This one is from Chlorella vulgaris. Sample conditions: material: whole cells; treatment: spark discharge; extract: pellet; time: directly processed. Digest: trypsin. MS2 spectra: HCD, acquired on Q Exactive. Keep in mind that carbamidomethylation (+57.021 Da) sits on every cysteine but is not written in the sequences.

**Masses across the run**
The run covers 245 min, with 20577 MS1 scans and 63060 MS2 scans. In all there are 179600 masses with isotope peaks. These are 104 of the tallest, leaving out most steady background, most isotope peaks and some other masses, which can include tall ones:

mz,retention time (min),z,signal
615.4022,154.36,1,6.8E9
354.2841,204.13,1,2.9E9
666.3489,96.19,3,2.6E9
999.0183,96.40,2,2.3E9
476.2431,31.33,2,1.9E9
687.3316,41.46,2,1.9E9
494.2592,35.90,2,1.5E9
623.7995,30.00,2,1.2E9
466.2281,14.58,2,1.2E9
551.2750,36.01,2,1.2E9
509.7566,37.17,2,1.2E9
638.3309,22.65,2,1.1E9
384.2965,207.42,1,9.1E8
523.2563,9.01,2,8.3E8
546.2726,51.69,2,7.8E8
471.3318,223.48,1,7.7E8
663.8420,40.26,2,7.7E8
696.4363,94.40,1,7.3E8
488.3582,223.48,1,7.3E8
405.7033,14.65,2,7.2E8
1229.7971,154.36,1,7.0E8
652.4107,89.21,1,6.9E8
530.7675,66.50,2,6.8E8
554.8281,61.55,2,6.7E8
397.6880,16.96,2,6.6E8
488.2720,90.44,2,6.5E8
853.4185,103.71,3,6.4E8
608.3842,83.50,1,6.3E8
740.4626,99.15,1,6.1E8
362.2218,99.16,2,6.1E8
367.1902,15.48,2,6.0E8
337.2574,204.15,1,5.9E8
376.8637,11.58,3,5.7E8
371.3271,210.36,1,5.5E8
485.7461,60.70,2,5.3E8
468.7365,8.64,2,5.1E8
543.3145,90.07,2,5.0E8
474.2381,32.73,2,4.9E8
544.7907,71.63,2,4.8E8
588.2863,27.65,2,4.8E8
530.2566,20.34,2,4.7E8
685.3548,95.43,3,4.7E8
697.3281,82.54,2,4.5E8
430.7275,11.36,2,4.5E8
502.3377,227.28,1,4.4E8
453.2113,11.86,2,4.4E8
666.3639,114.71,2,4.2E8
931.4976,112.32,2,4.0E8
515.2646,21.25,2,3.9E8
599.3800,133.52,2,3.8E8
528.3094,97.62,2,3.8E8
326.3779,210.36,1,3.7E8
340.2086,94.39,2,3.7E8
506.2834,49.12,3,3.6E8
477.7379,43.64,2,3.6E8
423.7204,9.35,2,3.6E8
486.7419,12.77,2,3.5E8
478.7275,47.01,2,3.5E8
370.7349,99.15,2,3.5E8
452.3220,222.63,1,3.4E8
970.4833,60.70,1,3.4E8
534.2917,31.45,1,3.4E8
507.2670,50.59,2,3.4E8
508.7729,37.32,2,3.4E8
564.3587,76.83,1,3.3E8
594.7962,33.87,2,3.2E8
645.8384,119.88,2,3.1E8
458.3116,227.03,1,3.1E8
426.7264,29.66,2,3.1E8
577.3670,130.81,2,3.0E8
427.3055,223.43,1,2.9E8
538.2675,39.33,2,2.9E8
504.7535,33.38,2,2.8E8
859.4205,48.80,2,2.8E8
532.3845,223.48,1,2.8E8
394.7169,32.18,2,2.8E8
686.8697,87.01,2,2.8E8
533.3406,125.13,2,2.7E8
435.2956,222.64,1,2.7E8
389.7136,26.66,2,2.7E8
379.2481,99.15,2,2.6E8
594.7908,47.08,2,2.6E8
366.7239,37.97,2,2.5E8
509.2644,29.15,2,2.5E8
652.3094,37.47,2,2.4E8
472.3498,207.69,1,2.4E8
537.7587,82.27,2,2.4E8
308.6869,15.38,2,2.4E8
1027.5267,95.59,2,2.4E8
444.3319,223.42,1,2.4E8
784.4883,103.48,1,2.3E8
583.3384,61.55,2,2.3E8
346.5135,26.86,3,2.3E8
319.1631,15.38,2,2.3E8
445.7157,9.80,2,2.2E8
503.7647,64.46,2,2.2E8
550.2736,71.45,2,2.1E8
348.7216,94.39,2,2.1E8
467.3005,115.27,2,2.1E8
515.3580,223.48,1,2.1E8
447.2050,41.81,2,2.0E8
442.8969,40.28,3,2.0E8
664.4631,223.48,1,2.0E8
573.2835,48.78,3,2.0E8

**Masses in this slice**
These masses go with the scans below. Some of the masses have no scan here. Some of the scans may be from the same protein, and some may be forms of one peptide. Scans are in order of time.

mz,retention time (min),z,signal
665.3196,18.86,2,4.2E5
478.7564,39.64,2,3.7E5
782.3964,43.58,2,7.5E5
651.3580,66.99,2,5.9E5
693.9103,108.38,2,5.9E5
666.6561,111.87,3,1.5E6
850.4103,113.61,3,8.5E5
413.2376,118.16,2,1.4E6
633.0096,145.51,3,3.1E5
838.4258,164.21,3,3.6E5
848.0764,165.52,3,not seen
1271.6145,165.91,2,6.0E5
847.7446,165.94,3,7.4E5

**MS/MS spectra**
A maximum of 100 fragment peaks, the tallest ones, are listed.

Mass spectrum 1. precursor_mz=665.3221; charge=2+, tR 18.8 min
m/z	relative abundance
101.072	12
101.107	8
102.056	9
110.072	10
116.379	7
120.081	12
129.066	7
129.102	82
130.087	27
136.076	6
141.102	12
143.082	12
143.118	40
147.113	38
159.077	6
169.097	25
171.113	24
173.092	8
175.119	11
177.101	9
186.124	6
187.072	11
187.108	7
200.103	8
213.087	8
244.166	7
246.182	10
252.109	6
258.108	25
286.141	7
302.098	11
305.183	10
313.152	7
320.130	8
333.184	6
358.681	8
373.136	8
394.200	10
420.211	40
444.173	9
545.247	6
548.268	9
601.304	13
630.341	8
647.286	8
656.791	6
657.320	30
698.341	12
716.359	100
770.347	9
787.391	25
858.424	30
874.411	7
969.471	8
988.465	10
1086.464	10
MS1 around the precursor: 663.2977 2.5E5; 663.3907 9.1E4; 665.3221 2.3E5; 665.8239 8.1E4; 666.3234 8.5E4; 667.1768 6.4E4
Fragment ions: y7 = 716.359 | y1-18 = 129.102 | a2 = 143.118 | y4 = 420.211 | y1 = 147.113 | y9 = 858.424 | y1-17 = 130.087 | y8 = 787.391 | AP internal = 169.097 | GEA internal = 258.108 | b2 = 171.113 | y6-18 = 601.304 | AP-28 internal = 141.102 | AA internal = 143.082 | immonium Q = 101.072 | y7-18 = 698.341 | DGE internal = 302.098 | AD internal = 187.072 | y3 = 305.183 | y8^2+ = 394.200 | y5 = 548.268 | immonium E = 102.056 | ADGE internal = 373.136 | y10-18 = 969.471 | immonium K = 101.107 | AQ internal = 200.103 | y7^2+ = 358.681 | b3 = 286.141 | GT internal = 159.077
What it could be:
* VADGEAAPAQN[+0.9840]GTK	90%
Source protein: PSP proline-rich domain-containing protein (D9Q98_010028, A0A9D4YSX7)

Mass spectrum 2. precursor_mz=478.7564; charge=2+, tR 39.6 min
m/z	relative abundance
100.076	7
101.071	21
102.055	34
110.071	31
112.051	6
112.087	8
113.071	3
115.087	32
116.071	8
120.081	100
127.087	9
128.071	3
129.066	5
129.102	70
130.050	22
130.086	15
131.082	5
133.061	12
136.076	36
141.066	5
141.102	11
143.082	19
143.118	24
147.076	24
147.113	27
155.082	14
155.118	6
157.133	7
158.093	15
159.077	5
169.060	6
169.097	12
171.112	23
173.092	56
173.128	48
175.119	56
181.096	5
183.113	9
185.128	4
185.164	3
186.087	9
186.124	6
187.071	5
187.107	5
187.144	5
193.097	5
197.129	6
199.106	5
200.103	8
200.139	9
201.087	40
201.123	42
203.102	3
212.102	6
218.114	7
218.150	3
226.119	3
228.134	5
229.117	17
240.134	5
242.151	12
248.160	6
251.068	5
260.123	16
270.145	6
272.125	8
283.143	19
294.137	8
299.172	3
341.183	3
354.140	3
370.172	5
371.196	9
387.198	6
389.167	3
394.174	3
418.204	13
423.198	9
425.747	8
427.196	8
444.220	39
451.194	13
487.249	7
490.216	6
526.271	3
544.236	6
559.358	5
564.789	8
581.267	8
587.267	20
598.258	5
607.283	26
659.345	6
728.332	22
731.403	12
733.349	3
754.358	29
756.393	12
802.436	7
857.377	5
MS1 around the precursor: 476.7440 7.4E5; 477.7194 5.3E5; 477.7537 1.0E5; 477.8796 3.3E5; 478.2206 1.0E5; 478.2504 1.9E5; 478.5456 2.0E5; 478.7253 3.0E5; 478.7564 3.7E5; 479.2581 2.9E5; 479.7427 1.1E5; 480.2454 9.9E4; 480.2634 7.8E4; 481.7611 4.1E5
Fragment ions: y2-17 = 201.087 | immonium E = 102.055 | a2 = 143.118 | y1 = 147.076 | b2 = 171.112 | y1-17 = 130.050 | immonium Q = 101.071 | b3 = 242.151 | b4 = 371.196 | y2-18 = 200.103 | y2 = 218.114 | y5 = 487.249 | y1-18 = 129.066
What it could be:
* VAAEVPATAQ	80%
* anything else	20%
Source protein: Uncharacterized protein (D9Q98_005547, A0A9D4TM15), if the peptide is right

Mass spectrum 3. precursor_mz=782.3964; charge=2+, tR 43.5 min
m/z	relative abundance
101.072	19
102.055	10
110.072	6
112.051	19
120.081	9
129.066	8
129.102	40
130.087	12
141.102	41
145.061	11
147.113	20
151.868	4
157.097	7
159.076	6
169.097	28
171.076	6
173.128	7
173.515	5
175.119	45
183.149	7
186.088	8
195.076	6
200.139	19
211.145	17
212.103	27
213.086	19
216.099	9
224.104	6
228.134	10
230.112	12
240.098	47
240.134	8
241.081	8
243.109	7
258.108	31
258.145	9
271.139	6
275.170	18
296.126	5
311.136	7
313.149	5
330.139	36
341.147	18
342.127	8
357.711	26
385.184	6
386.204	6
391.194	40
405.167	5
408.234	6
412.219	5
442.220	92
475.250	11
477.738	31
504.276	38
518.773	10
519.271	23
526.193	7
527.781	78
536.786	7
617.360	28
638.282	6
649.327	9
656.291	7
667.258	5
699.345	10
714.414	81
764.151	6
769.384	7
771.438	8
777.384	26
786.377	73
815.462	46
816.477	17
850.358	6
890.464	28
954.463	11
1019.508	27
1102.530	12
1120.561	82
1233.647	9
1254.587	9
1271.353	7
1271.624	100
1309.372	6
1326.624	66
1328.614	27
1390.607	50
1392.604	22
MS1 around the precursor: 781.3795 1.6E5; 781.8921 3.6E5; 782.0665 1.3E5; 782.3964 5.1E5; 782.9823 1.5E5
Fragment ions: y10 = 1120.561 | y1 = 175.119 | b4 = 330.139 | y8 = 890.464 | y9 = 1019.508 | y7 = 777.384 | immonium Q = 101.072 | b2 = 145.061 | immonium E = 102.055 | b3 = 216.099 | y11 = 1233.647 | y6 = 649.327 | b7-17 = 656.291 | b8-17 = 769.384
What it could be:
* SGANITEIQTQSSAR selected as M+1	99%
Source protein: K Homology domain-containing protein (D9Q98_001884, A0A9D4Z077)

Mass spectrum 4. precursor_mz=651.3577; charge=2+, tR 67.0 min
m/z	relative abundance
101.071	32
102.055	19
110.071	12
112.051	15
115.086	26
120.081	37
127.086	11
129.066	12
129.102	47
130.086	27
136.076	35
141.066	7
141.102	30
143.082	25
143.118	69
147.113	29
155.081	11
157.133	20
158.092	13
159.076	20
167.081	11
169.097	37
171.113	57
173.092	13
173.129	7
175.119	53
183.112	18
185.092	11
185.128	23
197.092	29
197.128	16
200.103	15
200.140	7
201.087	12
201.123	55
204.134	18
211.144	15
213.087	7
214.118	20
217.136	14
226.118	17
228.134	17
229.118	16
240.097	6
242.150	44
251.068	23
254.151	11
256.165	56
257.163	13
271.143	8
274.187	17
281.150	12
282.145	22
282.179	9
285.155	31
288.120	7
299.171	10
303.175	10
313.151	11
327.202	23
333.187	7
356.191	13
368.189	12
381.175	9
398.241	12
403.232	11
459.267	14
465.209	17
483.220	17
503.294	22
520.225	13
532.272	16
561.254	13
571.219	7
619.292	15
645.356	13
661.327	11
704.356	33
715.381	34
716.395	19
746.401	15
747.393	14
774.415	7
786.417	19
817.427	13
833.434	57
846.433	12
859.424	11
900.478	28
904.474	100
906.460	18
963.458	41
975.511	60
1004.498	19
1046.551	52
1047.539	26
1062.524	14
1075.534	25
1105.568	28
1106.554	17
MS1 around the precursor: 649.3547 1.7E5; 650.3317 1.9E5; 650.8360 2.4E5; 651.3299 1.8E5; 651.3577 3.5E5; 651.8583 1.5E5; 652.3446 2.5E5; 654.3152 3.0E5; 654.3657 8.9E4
Fragment ions: y8 = 904.474 | y9 = 975.511 | y7 = 833.434 | b3 = 256.165 | y1 = 175.119 | y10 = 1046.551 | a2 = 115.086 | b2 = 143.082 | b4 = 327.202 | AAA internal = 214.118 | immonium E = 102.055 | y2 = 274.187 | y4 = 532.272 | y6 = 746.401 | y1-17 = 158.092 | y5 = 645.356 | y2-17 = 257.163 | b5 = 398.241 | y3 = 403.232
What it could be:
* AAIAAASTLEEVR	99%
Source protein: Uncharacterized protein (D9Q98_000735, A0A9D4TZV6)

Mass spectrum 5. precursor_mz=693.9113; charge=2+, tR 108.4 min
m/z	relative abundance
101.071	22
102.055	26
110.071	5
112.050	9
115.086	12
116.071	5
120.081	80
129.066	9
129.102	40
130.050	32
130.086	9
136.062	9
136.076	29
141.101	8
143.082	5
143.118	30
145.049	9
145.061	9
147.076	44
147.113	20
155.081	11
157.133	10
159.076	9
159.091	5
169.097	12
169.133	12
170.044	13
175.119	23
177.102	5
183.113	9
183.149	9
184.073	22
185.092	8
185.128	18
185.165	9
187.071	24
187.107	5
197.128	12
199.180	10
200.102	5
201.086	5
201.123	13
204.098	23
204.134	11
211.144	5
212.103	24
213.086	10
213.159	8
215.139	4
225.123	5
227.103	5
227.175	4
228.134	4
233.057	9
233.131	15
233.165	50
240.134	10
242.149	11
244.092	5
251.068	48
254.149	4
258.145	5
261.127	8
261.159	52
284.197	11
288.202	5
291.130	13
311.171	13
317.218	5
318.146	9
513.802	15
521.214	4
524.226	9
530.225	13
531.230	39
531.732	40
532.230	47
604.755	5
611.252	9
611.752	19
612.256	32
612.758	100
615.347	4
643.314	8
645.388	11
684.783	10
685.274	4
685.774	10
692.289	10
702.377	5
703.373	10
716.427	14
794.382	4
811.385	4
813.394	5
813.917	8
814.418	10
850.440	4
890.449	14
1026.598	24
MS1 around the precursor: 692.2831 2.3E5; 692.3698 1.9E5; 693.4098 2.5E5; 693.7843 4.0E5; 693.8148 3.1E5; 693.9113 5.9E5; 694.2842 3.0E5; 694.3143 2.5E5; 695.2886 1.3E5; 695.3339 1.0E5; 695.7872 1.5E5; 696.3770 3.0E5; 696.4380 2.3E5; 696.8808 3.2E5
Fragment ions: immonium F = 120.081 | b2 = 261.159 | a2 = 233.165 | y1-18 = 129.102 | y11 = 1026.598 | y1 = 147.113 | y11^2+ = 513.802 | y8 = 716.427 | y2 = 204.134 | y7 = 645.388 | y1-17 = 130.086 | y2-17 = 187.107 | y3 = 317.218
What it could be:
* FLVPNVAAGSIIGK selected as M+1	85%
* anything else	15%
Source protein: K Homology domain-containing protein (D9Q98_001884, A0A9D4Z077)

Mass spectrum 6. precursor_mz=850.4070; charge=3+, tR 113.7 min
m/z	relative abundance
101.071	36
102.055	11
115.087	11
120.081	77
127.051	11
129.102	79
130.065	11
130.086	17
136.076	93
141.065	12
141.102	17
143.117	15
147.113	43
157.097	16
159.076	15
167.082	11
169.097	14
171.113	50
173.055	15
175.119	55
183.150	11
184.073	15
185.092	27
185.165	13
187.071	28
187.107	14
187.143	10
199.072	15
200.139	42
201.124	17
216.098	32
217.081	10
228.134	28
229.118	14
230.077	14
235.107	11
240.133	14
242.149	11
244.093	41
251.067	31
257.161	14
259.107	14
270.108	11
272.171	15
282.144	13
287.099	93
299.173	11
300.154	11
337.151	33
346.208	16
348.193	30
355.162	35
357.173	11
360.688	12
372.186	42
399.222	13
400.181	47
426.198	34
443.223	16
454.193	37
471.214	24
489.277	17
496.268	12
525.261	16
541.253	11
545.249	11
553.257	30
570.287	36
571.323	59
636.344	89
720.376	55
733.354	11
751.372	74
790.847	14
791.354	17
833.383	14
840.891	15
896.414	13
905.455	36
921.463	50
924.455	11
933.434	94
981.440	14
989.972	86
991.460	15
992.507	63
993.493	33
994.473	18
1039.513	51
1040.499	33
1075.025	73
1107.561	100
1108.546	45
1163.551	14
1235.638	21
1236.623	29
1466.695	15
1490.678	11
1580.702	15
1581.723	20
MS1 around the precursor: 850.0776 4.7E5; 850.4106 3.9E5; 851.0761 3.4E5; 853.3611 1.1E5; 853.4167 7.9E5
Fragment ions: y10 = 1107.561 | y17^2+ = 933.434 | b3 = 287.099 | y5 = 636.344 | y18^2+ = 989.972 | immonium F = 120.081 | y6 = 751.372 | y20^2+ = 1075.025 | y9 = 992.507 | y1 = 175.119 | y19^2+ = 1039.513 | y8 = 921.463 | AV internal = 171.113 | b4 = 400.181 | NI-28 internal = 200.139 | a4 = 372.186 | b5-17 = 454.193 | immonium Q = 101.071 | b6 = 570.287 | SQ internal = 216.098 | b6-17 = 553.257 | NI internal = 228.134 | GE internal = 187.071 | b5 = 471.214 | y11 = 1235.638 | y4 = 489.277 | y14^2+ M+1 = 791.354 | EV-28 internal = 201.124 | a5 = 443.223 | b2 = 173.055 | AV-28 internal = 143.117 | GE-28 internal = 159.076 | y14 = 1580.702 | b17-18^2+ = 840.891 | y18-17^2+ = 981.440 | y2-17 = 257.161 | DN internal = 230.077 | a3 = 259.107 | EV internal = 229.118 | y14^2+ = 790.847 | IGE-18 internal = 282.144 | VIGE internal = 399.222 | y16-17^2+ = 896.414 | FS internal = 235.107 | IGE internal = 300.154 | AAV internal = 242.149 | NIA internal = 299.173 | y13^2+ = 733.354 | immonium E = 102.055
What it could be:
* GDNIAVIGEVDDDKDAAVDFSQVR selected as M+1	99%
Source protein: U6 snRNA-associated Sm-like protein LSm8 (LSM8, A0A9D4TLZ3)

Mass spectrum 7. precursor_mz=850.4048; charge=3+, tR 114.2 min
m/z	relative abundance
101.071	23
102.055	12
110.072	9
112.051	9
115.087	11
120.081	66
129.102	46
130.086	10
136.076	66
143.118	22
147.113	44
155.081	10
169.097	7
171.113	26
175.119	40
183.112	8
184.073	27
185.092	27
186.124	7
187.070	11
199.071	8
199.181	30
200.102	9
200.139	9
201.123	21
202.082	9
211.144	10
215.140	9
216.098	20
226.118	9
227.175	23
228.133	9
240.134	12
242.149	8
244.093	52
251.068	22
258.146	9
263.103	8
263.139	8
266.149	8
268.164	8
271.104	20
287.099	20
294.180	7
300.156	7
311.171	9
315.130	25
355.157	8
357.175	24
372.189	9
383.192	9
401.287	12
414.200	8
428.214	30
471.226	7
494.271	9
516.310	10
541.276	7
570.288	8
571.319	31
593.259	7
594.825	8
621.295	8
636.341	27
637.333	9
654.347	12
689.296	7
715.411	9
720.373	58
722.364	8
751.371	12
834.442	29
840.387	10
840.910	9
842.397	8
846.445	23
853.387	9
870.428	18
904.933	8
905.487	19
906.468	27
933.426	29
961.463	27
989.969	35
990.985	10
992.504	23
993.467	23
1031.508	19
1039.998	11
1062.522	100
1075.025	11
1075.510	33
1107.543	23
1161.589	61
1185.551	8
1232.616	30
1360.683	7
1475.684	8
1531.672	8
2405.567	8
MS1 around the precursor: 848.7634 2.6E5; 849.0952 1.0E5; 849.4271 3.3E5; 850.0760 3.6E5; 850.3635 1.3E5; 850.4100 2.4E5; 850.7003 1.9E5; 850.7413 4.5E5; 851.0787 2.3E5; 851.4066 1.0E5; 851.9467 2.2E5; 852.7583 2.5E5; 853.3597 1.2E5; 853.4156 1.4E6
Fragment ions: immonium F = 120.081 | y1 = 175.119 | y18^2+ = 989.969 | y17^2+ = 933.426 | y5 = 636.341 | y10 = 1107.543 | y9 = 992.504 | immonium Q = 101.071 | b3 = 287.099 | y6 = 751.371 | immonium E = 102.055 | y20^2+ = 1075.025 | y15^2+ = 840.387 | y16^2+ = 904.933 | b6 = 570.288 | b5 = 471.226
What it could be:
* GDNIAVIGEVDDDKDAAVDFSQVR selected as M+1	85%
* anything else	15%
Source protein: U6 snRNA-associated Sm-like protein LSm8 (LSM8, A0A9D4TLZ3)

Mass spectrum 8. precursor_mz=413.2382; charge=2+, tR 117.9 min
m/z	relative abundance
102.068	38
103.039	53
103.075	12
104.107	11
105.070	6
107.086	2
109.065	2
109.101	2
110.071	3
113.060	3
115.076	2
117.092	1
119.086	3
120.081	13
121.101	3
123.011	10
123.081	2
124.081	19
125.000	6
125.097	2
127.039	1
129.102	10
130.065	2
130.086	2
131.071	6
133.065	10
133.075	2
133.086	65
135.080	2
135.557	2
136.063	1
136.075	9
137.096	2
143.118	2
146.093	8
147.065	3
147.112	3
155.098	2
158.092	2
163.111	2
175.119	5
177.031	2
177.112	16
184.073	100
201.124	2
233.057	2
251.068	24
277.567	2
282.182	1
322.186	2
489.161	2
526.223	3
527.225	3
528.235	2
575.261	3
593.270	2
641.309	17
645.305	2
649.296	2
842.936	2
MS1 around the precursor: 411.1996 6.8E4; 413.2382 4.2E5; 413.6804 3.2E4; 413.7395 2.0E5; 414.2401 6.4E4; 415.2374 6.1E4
Fragment ions: none made
What it could be: unidentified

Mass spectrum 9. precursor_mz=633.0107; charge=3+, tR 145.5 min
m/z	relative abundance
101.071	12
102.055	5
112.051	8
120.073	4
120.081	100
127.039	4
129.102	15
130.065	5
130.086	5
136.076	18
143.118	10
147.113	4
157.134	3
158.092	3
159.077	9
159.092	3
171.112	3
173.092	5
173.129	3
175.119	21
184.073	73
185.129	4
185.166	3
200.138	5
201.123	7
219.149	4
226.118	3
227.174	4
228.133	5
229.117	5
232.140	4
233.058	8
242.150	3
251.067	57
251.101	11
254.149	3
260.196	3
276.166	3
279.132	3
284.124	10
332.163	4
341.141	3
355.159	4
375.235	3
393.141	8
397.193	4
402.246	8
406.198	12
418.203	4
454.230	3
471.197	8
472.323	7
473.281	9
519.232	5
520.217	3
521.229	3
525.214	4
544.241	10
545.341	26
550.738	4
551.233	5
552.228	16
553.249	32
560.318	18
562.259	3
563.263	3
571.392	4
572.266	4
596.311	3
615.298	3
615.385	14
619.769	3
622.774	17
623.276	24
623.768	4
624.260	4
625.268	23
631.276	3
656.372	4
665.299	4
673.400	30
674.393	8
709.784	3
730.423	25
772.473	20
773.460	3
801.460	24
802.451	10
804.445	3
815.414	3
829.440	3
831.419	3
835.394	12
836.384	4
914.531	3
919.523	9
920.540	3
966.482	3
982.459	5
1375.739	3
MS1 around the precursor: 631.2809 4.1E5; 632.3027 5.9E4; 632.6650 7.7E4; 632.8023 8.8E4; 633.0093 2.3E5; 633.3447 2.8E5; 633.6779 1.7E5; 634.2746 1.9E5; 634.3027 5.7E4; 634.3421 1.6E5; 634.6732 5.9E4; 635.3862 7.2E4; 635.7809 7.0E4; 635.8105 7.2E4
Fragment ions: y7 = 673.400 | y8 = 730.423 | y9 = 801.460 | y1 = 175.119 | y6 = 560.318 | immonium Q = 101.071 | y5 = 473.281 | y4 = 402.246 | b2 = 173.092 | y7-17 = 656.372 | y2 = 232.140 | y10 = 914.531 | a3 = 242.150 | y1-17 = 158.092
What it could be:
* ATPADALQNTLAGLSAAVGR	98%
Source protein: Uncharacterized protein (D9Q98_007954, A0A9D4YU09)

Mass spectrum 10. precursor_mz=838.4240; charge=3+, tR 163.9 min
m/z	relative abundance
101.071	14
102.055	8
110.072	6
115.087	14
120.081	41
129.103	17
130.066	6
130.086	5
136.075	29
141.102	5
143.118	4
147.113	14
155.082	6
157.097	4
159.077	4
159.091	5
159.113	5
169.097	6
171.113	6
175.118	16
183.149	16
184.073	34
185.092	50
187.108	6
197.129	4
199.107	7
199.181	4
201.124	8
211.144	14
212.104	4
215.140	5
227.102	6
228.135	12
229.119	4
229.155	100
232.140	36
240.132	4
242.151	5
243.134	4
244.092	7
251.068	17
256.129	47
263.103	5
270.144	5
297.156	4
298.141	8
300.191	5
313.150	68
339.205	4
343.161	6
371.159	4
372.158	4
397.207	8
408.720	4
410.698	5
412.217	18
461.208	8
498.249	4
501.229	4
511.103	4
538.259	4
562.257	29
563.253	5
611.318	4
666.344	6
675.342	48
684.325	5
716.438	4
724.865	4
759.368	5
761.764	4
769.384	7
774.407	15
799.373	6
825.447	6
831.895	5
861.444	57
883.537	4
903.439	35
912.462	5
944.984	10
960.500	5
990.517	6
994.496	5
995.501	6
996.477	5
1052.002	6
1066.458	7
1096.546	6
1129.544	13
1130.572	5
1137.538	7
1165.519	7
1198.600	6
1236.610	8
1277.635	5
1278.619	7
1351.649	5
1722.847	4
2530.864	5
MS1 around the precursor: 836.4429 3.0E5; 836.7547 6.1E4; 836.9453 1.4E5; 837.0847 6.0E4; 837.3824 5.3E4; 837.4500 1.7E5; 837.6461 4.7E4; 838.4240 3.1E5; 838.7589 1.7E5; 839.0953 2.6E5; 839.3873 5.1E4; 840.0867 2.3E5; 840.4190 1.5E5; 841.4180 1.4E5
Fragment ions: b4 = 313.150 | y8 = 861.444 | b2 = 185.092 | y6 = 675.342 | b3 = 256.129 | immonium F = 120.081 | y2 = 232.140 | y5 = 562.257 | b5 = 412.217 | y1 = 175.118 | y7 = 774.407 | a3 = 228.135 | TV internal = 201.124 | y4 = 461.208 | VS-18 internal = 169.097 | immonium H = 110.072 | VS internal = 187.108 | GL internal = 171.113 | AGVD internal = 343.161 | y12 = 1277.635 | VS-28 internal = 159.113 | SVI internal = 300.191 | y9 = 960.500 | IT internal = 215.140 | b14 = 1351.649 | GL-28 internal = 143.118 | IT-18 internal = 197.129 | a2 = 157.097
What it could be:
* [+42.0106]-AAAGVDVGLGHFVDTTVSVITNDGR	99%
Source protein: U6 snRNA-associated Sm-like protein LSm8 (LSM8, A0A9D4TLZ3)

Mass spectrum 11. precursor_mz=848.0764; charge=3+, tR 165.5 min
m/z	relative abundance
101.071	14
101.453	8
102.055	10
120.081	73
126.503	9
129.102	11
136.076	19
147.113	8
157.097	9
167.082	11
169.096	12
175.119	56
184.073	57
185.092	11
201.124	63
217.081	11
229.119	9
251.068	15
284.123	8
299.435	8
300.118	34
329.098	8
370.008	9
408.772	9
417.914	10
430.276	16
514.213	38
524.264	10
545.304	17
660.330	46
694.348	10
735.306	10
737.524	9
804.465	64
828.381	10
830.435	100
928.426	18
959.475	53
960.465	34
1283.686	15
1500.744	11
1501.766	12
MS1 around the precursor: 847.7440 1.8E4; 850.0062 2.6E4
Fragment ions: y8 = 830.435 | a2 = 201.124 | y1 = 175.119 | y9 = 959.475 | y6 = 660.330 | PSDVD internal = 514.213 | PSD internal = 300.118 | b9 = 928.426 | y5 = 545.304 | y4 = 430.276 | PS-18 internal = 167.082 | PS internal = 185.092 | SE internal = 217.081 | immonium E = 102.055 | b2 = 229.119 | PS-28 internal = 157.097
What it could be:
* DLPSDVDVSIDPSELEGLDDAALR selected as M+1	90%
Source protein: PSP proline-rich domain-containing protein (D9Q98_010028, A0A9D4YSX7)

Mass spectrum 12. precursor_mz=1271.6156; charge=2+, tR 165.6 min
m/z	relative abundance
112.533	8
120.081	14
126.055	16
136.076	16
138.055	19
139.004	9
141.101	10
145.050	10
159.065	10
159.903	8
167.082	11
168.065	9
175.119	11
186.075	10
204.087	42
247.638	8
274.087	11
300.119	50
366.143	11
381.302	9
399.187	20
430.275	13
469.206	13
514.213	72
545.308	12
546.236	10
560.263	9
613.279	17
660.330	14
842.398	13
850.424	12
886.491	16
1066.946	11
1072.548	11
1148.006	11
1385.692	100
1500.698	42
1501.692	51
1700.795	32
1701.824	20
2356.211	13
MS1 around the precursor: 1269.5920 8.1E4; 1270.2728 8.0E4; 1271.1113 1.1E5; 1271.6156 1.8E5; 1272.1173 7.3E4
Fragment ions: y13 = 1385.692 | PSDVD internal = 514.213 | y14 M+1 = 1501.692 | PSD internal = 300.119 | y14 = 1500.698 | PSDV internal = 399.187 | PSDVDV internal = 613.279 | y6 = 660.330 | y16-17^2+ = 842.398 | y4 = 430.275 | y5 = 545.308 | y10 = 1072.548 | y1 = 175.119
What it could be:
* DLPSDVDVSIDPSELEGLDDAALR selected as M+1	90%
Source protein: PSP proline-rich domain-containing protein (D9Q98_010028, A0A9D4YSX7)

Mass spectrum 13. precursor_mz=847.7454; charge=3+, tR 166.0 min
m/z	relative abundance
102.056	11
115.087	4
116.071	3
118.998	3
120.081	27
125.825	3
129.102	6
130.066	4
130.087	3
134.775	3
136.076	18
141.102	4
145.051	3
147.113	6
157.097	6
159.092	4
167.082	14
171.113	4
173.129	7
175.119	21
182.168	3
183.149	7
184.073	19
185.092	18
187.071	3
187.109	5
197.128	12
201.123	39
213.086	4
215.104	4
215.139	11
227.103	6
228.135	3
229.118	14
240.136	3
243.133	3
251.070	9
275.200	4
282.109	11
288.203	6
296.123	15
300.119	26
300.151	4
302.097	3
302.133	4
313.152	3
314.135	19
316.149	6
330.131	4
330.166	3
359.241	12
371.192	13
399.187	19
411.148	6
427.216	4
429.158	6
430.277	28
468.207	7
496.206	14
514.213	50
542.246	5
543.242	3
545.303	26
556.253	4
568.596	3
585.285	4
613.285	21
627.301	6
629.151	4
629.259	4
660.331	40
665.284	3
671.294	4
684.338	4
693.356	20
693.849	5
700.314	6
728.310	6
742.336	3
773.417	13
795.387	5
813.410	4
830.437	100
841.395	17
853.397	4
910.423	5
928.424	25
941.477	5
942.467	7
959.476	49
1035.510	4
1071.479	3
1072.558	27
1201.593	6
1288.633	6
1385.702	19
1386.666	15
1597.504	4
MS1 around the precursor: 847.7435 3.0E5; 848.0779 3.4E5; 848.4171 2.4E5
Fragment ions: y8 = 830.437 | PSDVD internal = 514.213 | y9 = 959.476 | y6 = 660.331 | a2 = 201.123 | y4 = 430.277 | y10 = 1072.558 | PSD internal = 300.119 | y5 = 545.303 | b9 = 928.424 | y1 = 175.119 | PSDVDV internal = 613.285 | y13^2+ = 693.356 | y13 = 1385.702 | PSDV internal = 399.187 | PSE internal = 314.135 | PS internal = 185.092 | b8 = 841.395 | PSE-18 internal = 296.123 | PS-18 internal = 167.082 | b2 = 229.118 | y7 = 773.417 | DAAL internal = 371.192 | y3 = 359.241 | immonium E = 102.056 | EL-28 internal = 215.139 | PSD-18 internal = 282.109 | y9-17 = 942.467 | b6 = 627.301 | y2 = 288.203 | PS-28 internal = 157.097 | y11 = 1201.593 | y12 = 1288.633 | SID internal = 316.149 | b9-18 = 910.423 | VS internal = 187.109 | y9-18 = 941.477 | DV internal = 215.104 | DVD internal = 330.131 | y13-18^2+ = 684.338 | PSEL internal = 427.216 | y8-17 = 813.410 | GL internal = 171.113 | DP internal = 213.086 | SDV internal = 302.133 | EL internal = 243.133 | b7 = 742.336 | EG internal = 187.071 | SEL internal = 330.166 | DDA internal = 302.097
What it could be:
* DLPSDVDVSIDPSELEGLDDAALR	99%
Source protein: PSP proline-rich domain-containing protein (D9Q98_010028, A0A9D4YSX7)

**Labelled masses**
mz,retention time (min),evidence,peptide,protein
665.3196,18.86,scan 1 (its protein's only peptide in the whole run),VADGEAAPAQN[+0.9840]GTK,PSP proline-rich domain-containing protein (A0A9D4YSX7) (rests on one peptide)
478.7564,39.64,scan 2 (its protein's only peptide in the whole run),VAAEVPATAQ (uncertain),"Uncharacterized protein (A0A9D4TM15), if the peptide is right (rests on one peptide)"
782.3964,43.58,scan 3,SGANITEIQTQSSAR selected as M+1,K Homology domain-containing protein (A0A9D4Z077)
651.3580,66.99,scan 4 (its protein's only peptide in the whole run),AAIAAASTLEEVR,Uncharacterized protein (A0A9D4TZV6) (rests on one peptide)
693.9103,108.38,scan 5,FLVPNVAAGSIIGK selected as M+1,K Homology domain-containing protein (A0A9D4Z077)
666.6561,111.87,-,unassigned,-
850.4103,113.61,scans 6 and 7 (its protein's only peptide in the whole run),GDNIAVIGEVDDDKDAAVDFSQVR selected as M+1,LSM8 (rests on one peptide)
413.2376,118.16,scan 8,unassigned,-
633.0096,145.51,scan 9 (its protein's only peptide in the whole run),ATPADALQNTLAGLSAAVGR,Uncharacterized protein (A0A9D4YU09) (rests on one peptide)
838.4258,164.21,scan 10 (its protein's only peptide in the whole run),[+42.0106]-AAAGVDVGLGHFVDTTVSVITNDGR,LSM8 (rests on one peptide)
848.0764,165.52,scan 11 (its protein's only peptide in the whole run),DLPSDVDVSIDPSELEGLDDAALR selected as M+1,PSP proline-rich domain-containing protein (A0A9D4YSX7) (rests on one peptide)
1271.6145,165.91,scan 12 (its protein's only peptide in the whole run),DLPSDVDVSIDPSELEGLDDAALR selected as M+1,PSP proline-rich domain-containing protein (A0A9D4YSX7) (rests on one peptide)
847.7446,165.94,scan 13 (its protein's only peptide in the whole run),DLPSDVDVSIDPSELEGLDDAALR,PSP proline-rich domain-containing protein (A0A9D4YSX7) (rests on one peptide)

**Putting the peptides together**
- Scans 1, 11, 12 and 13: 2 peptides of PSP proline-rich domain-containing protein (D9Q98_010028, A0A9D4YSX7). These scans cover residues 2-15 and 551-574 of its 623 residues.
- Scans 3 and 5: 2 peptides of K Homology domain-containing protein (D9Q98_001884, A0A9D4Z077). These scans cover residues 64-92 of its 391 residues.
- Scans 6, 7 and 10: 2 peptides of U6 snRNA-associated Sm-like protein LSm8 (LSM8, A0A9D4TLZ3). These scans cover residues 2-26 and 69-92 of its 101 residues.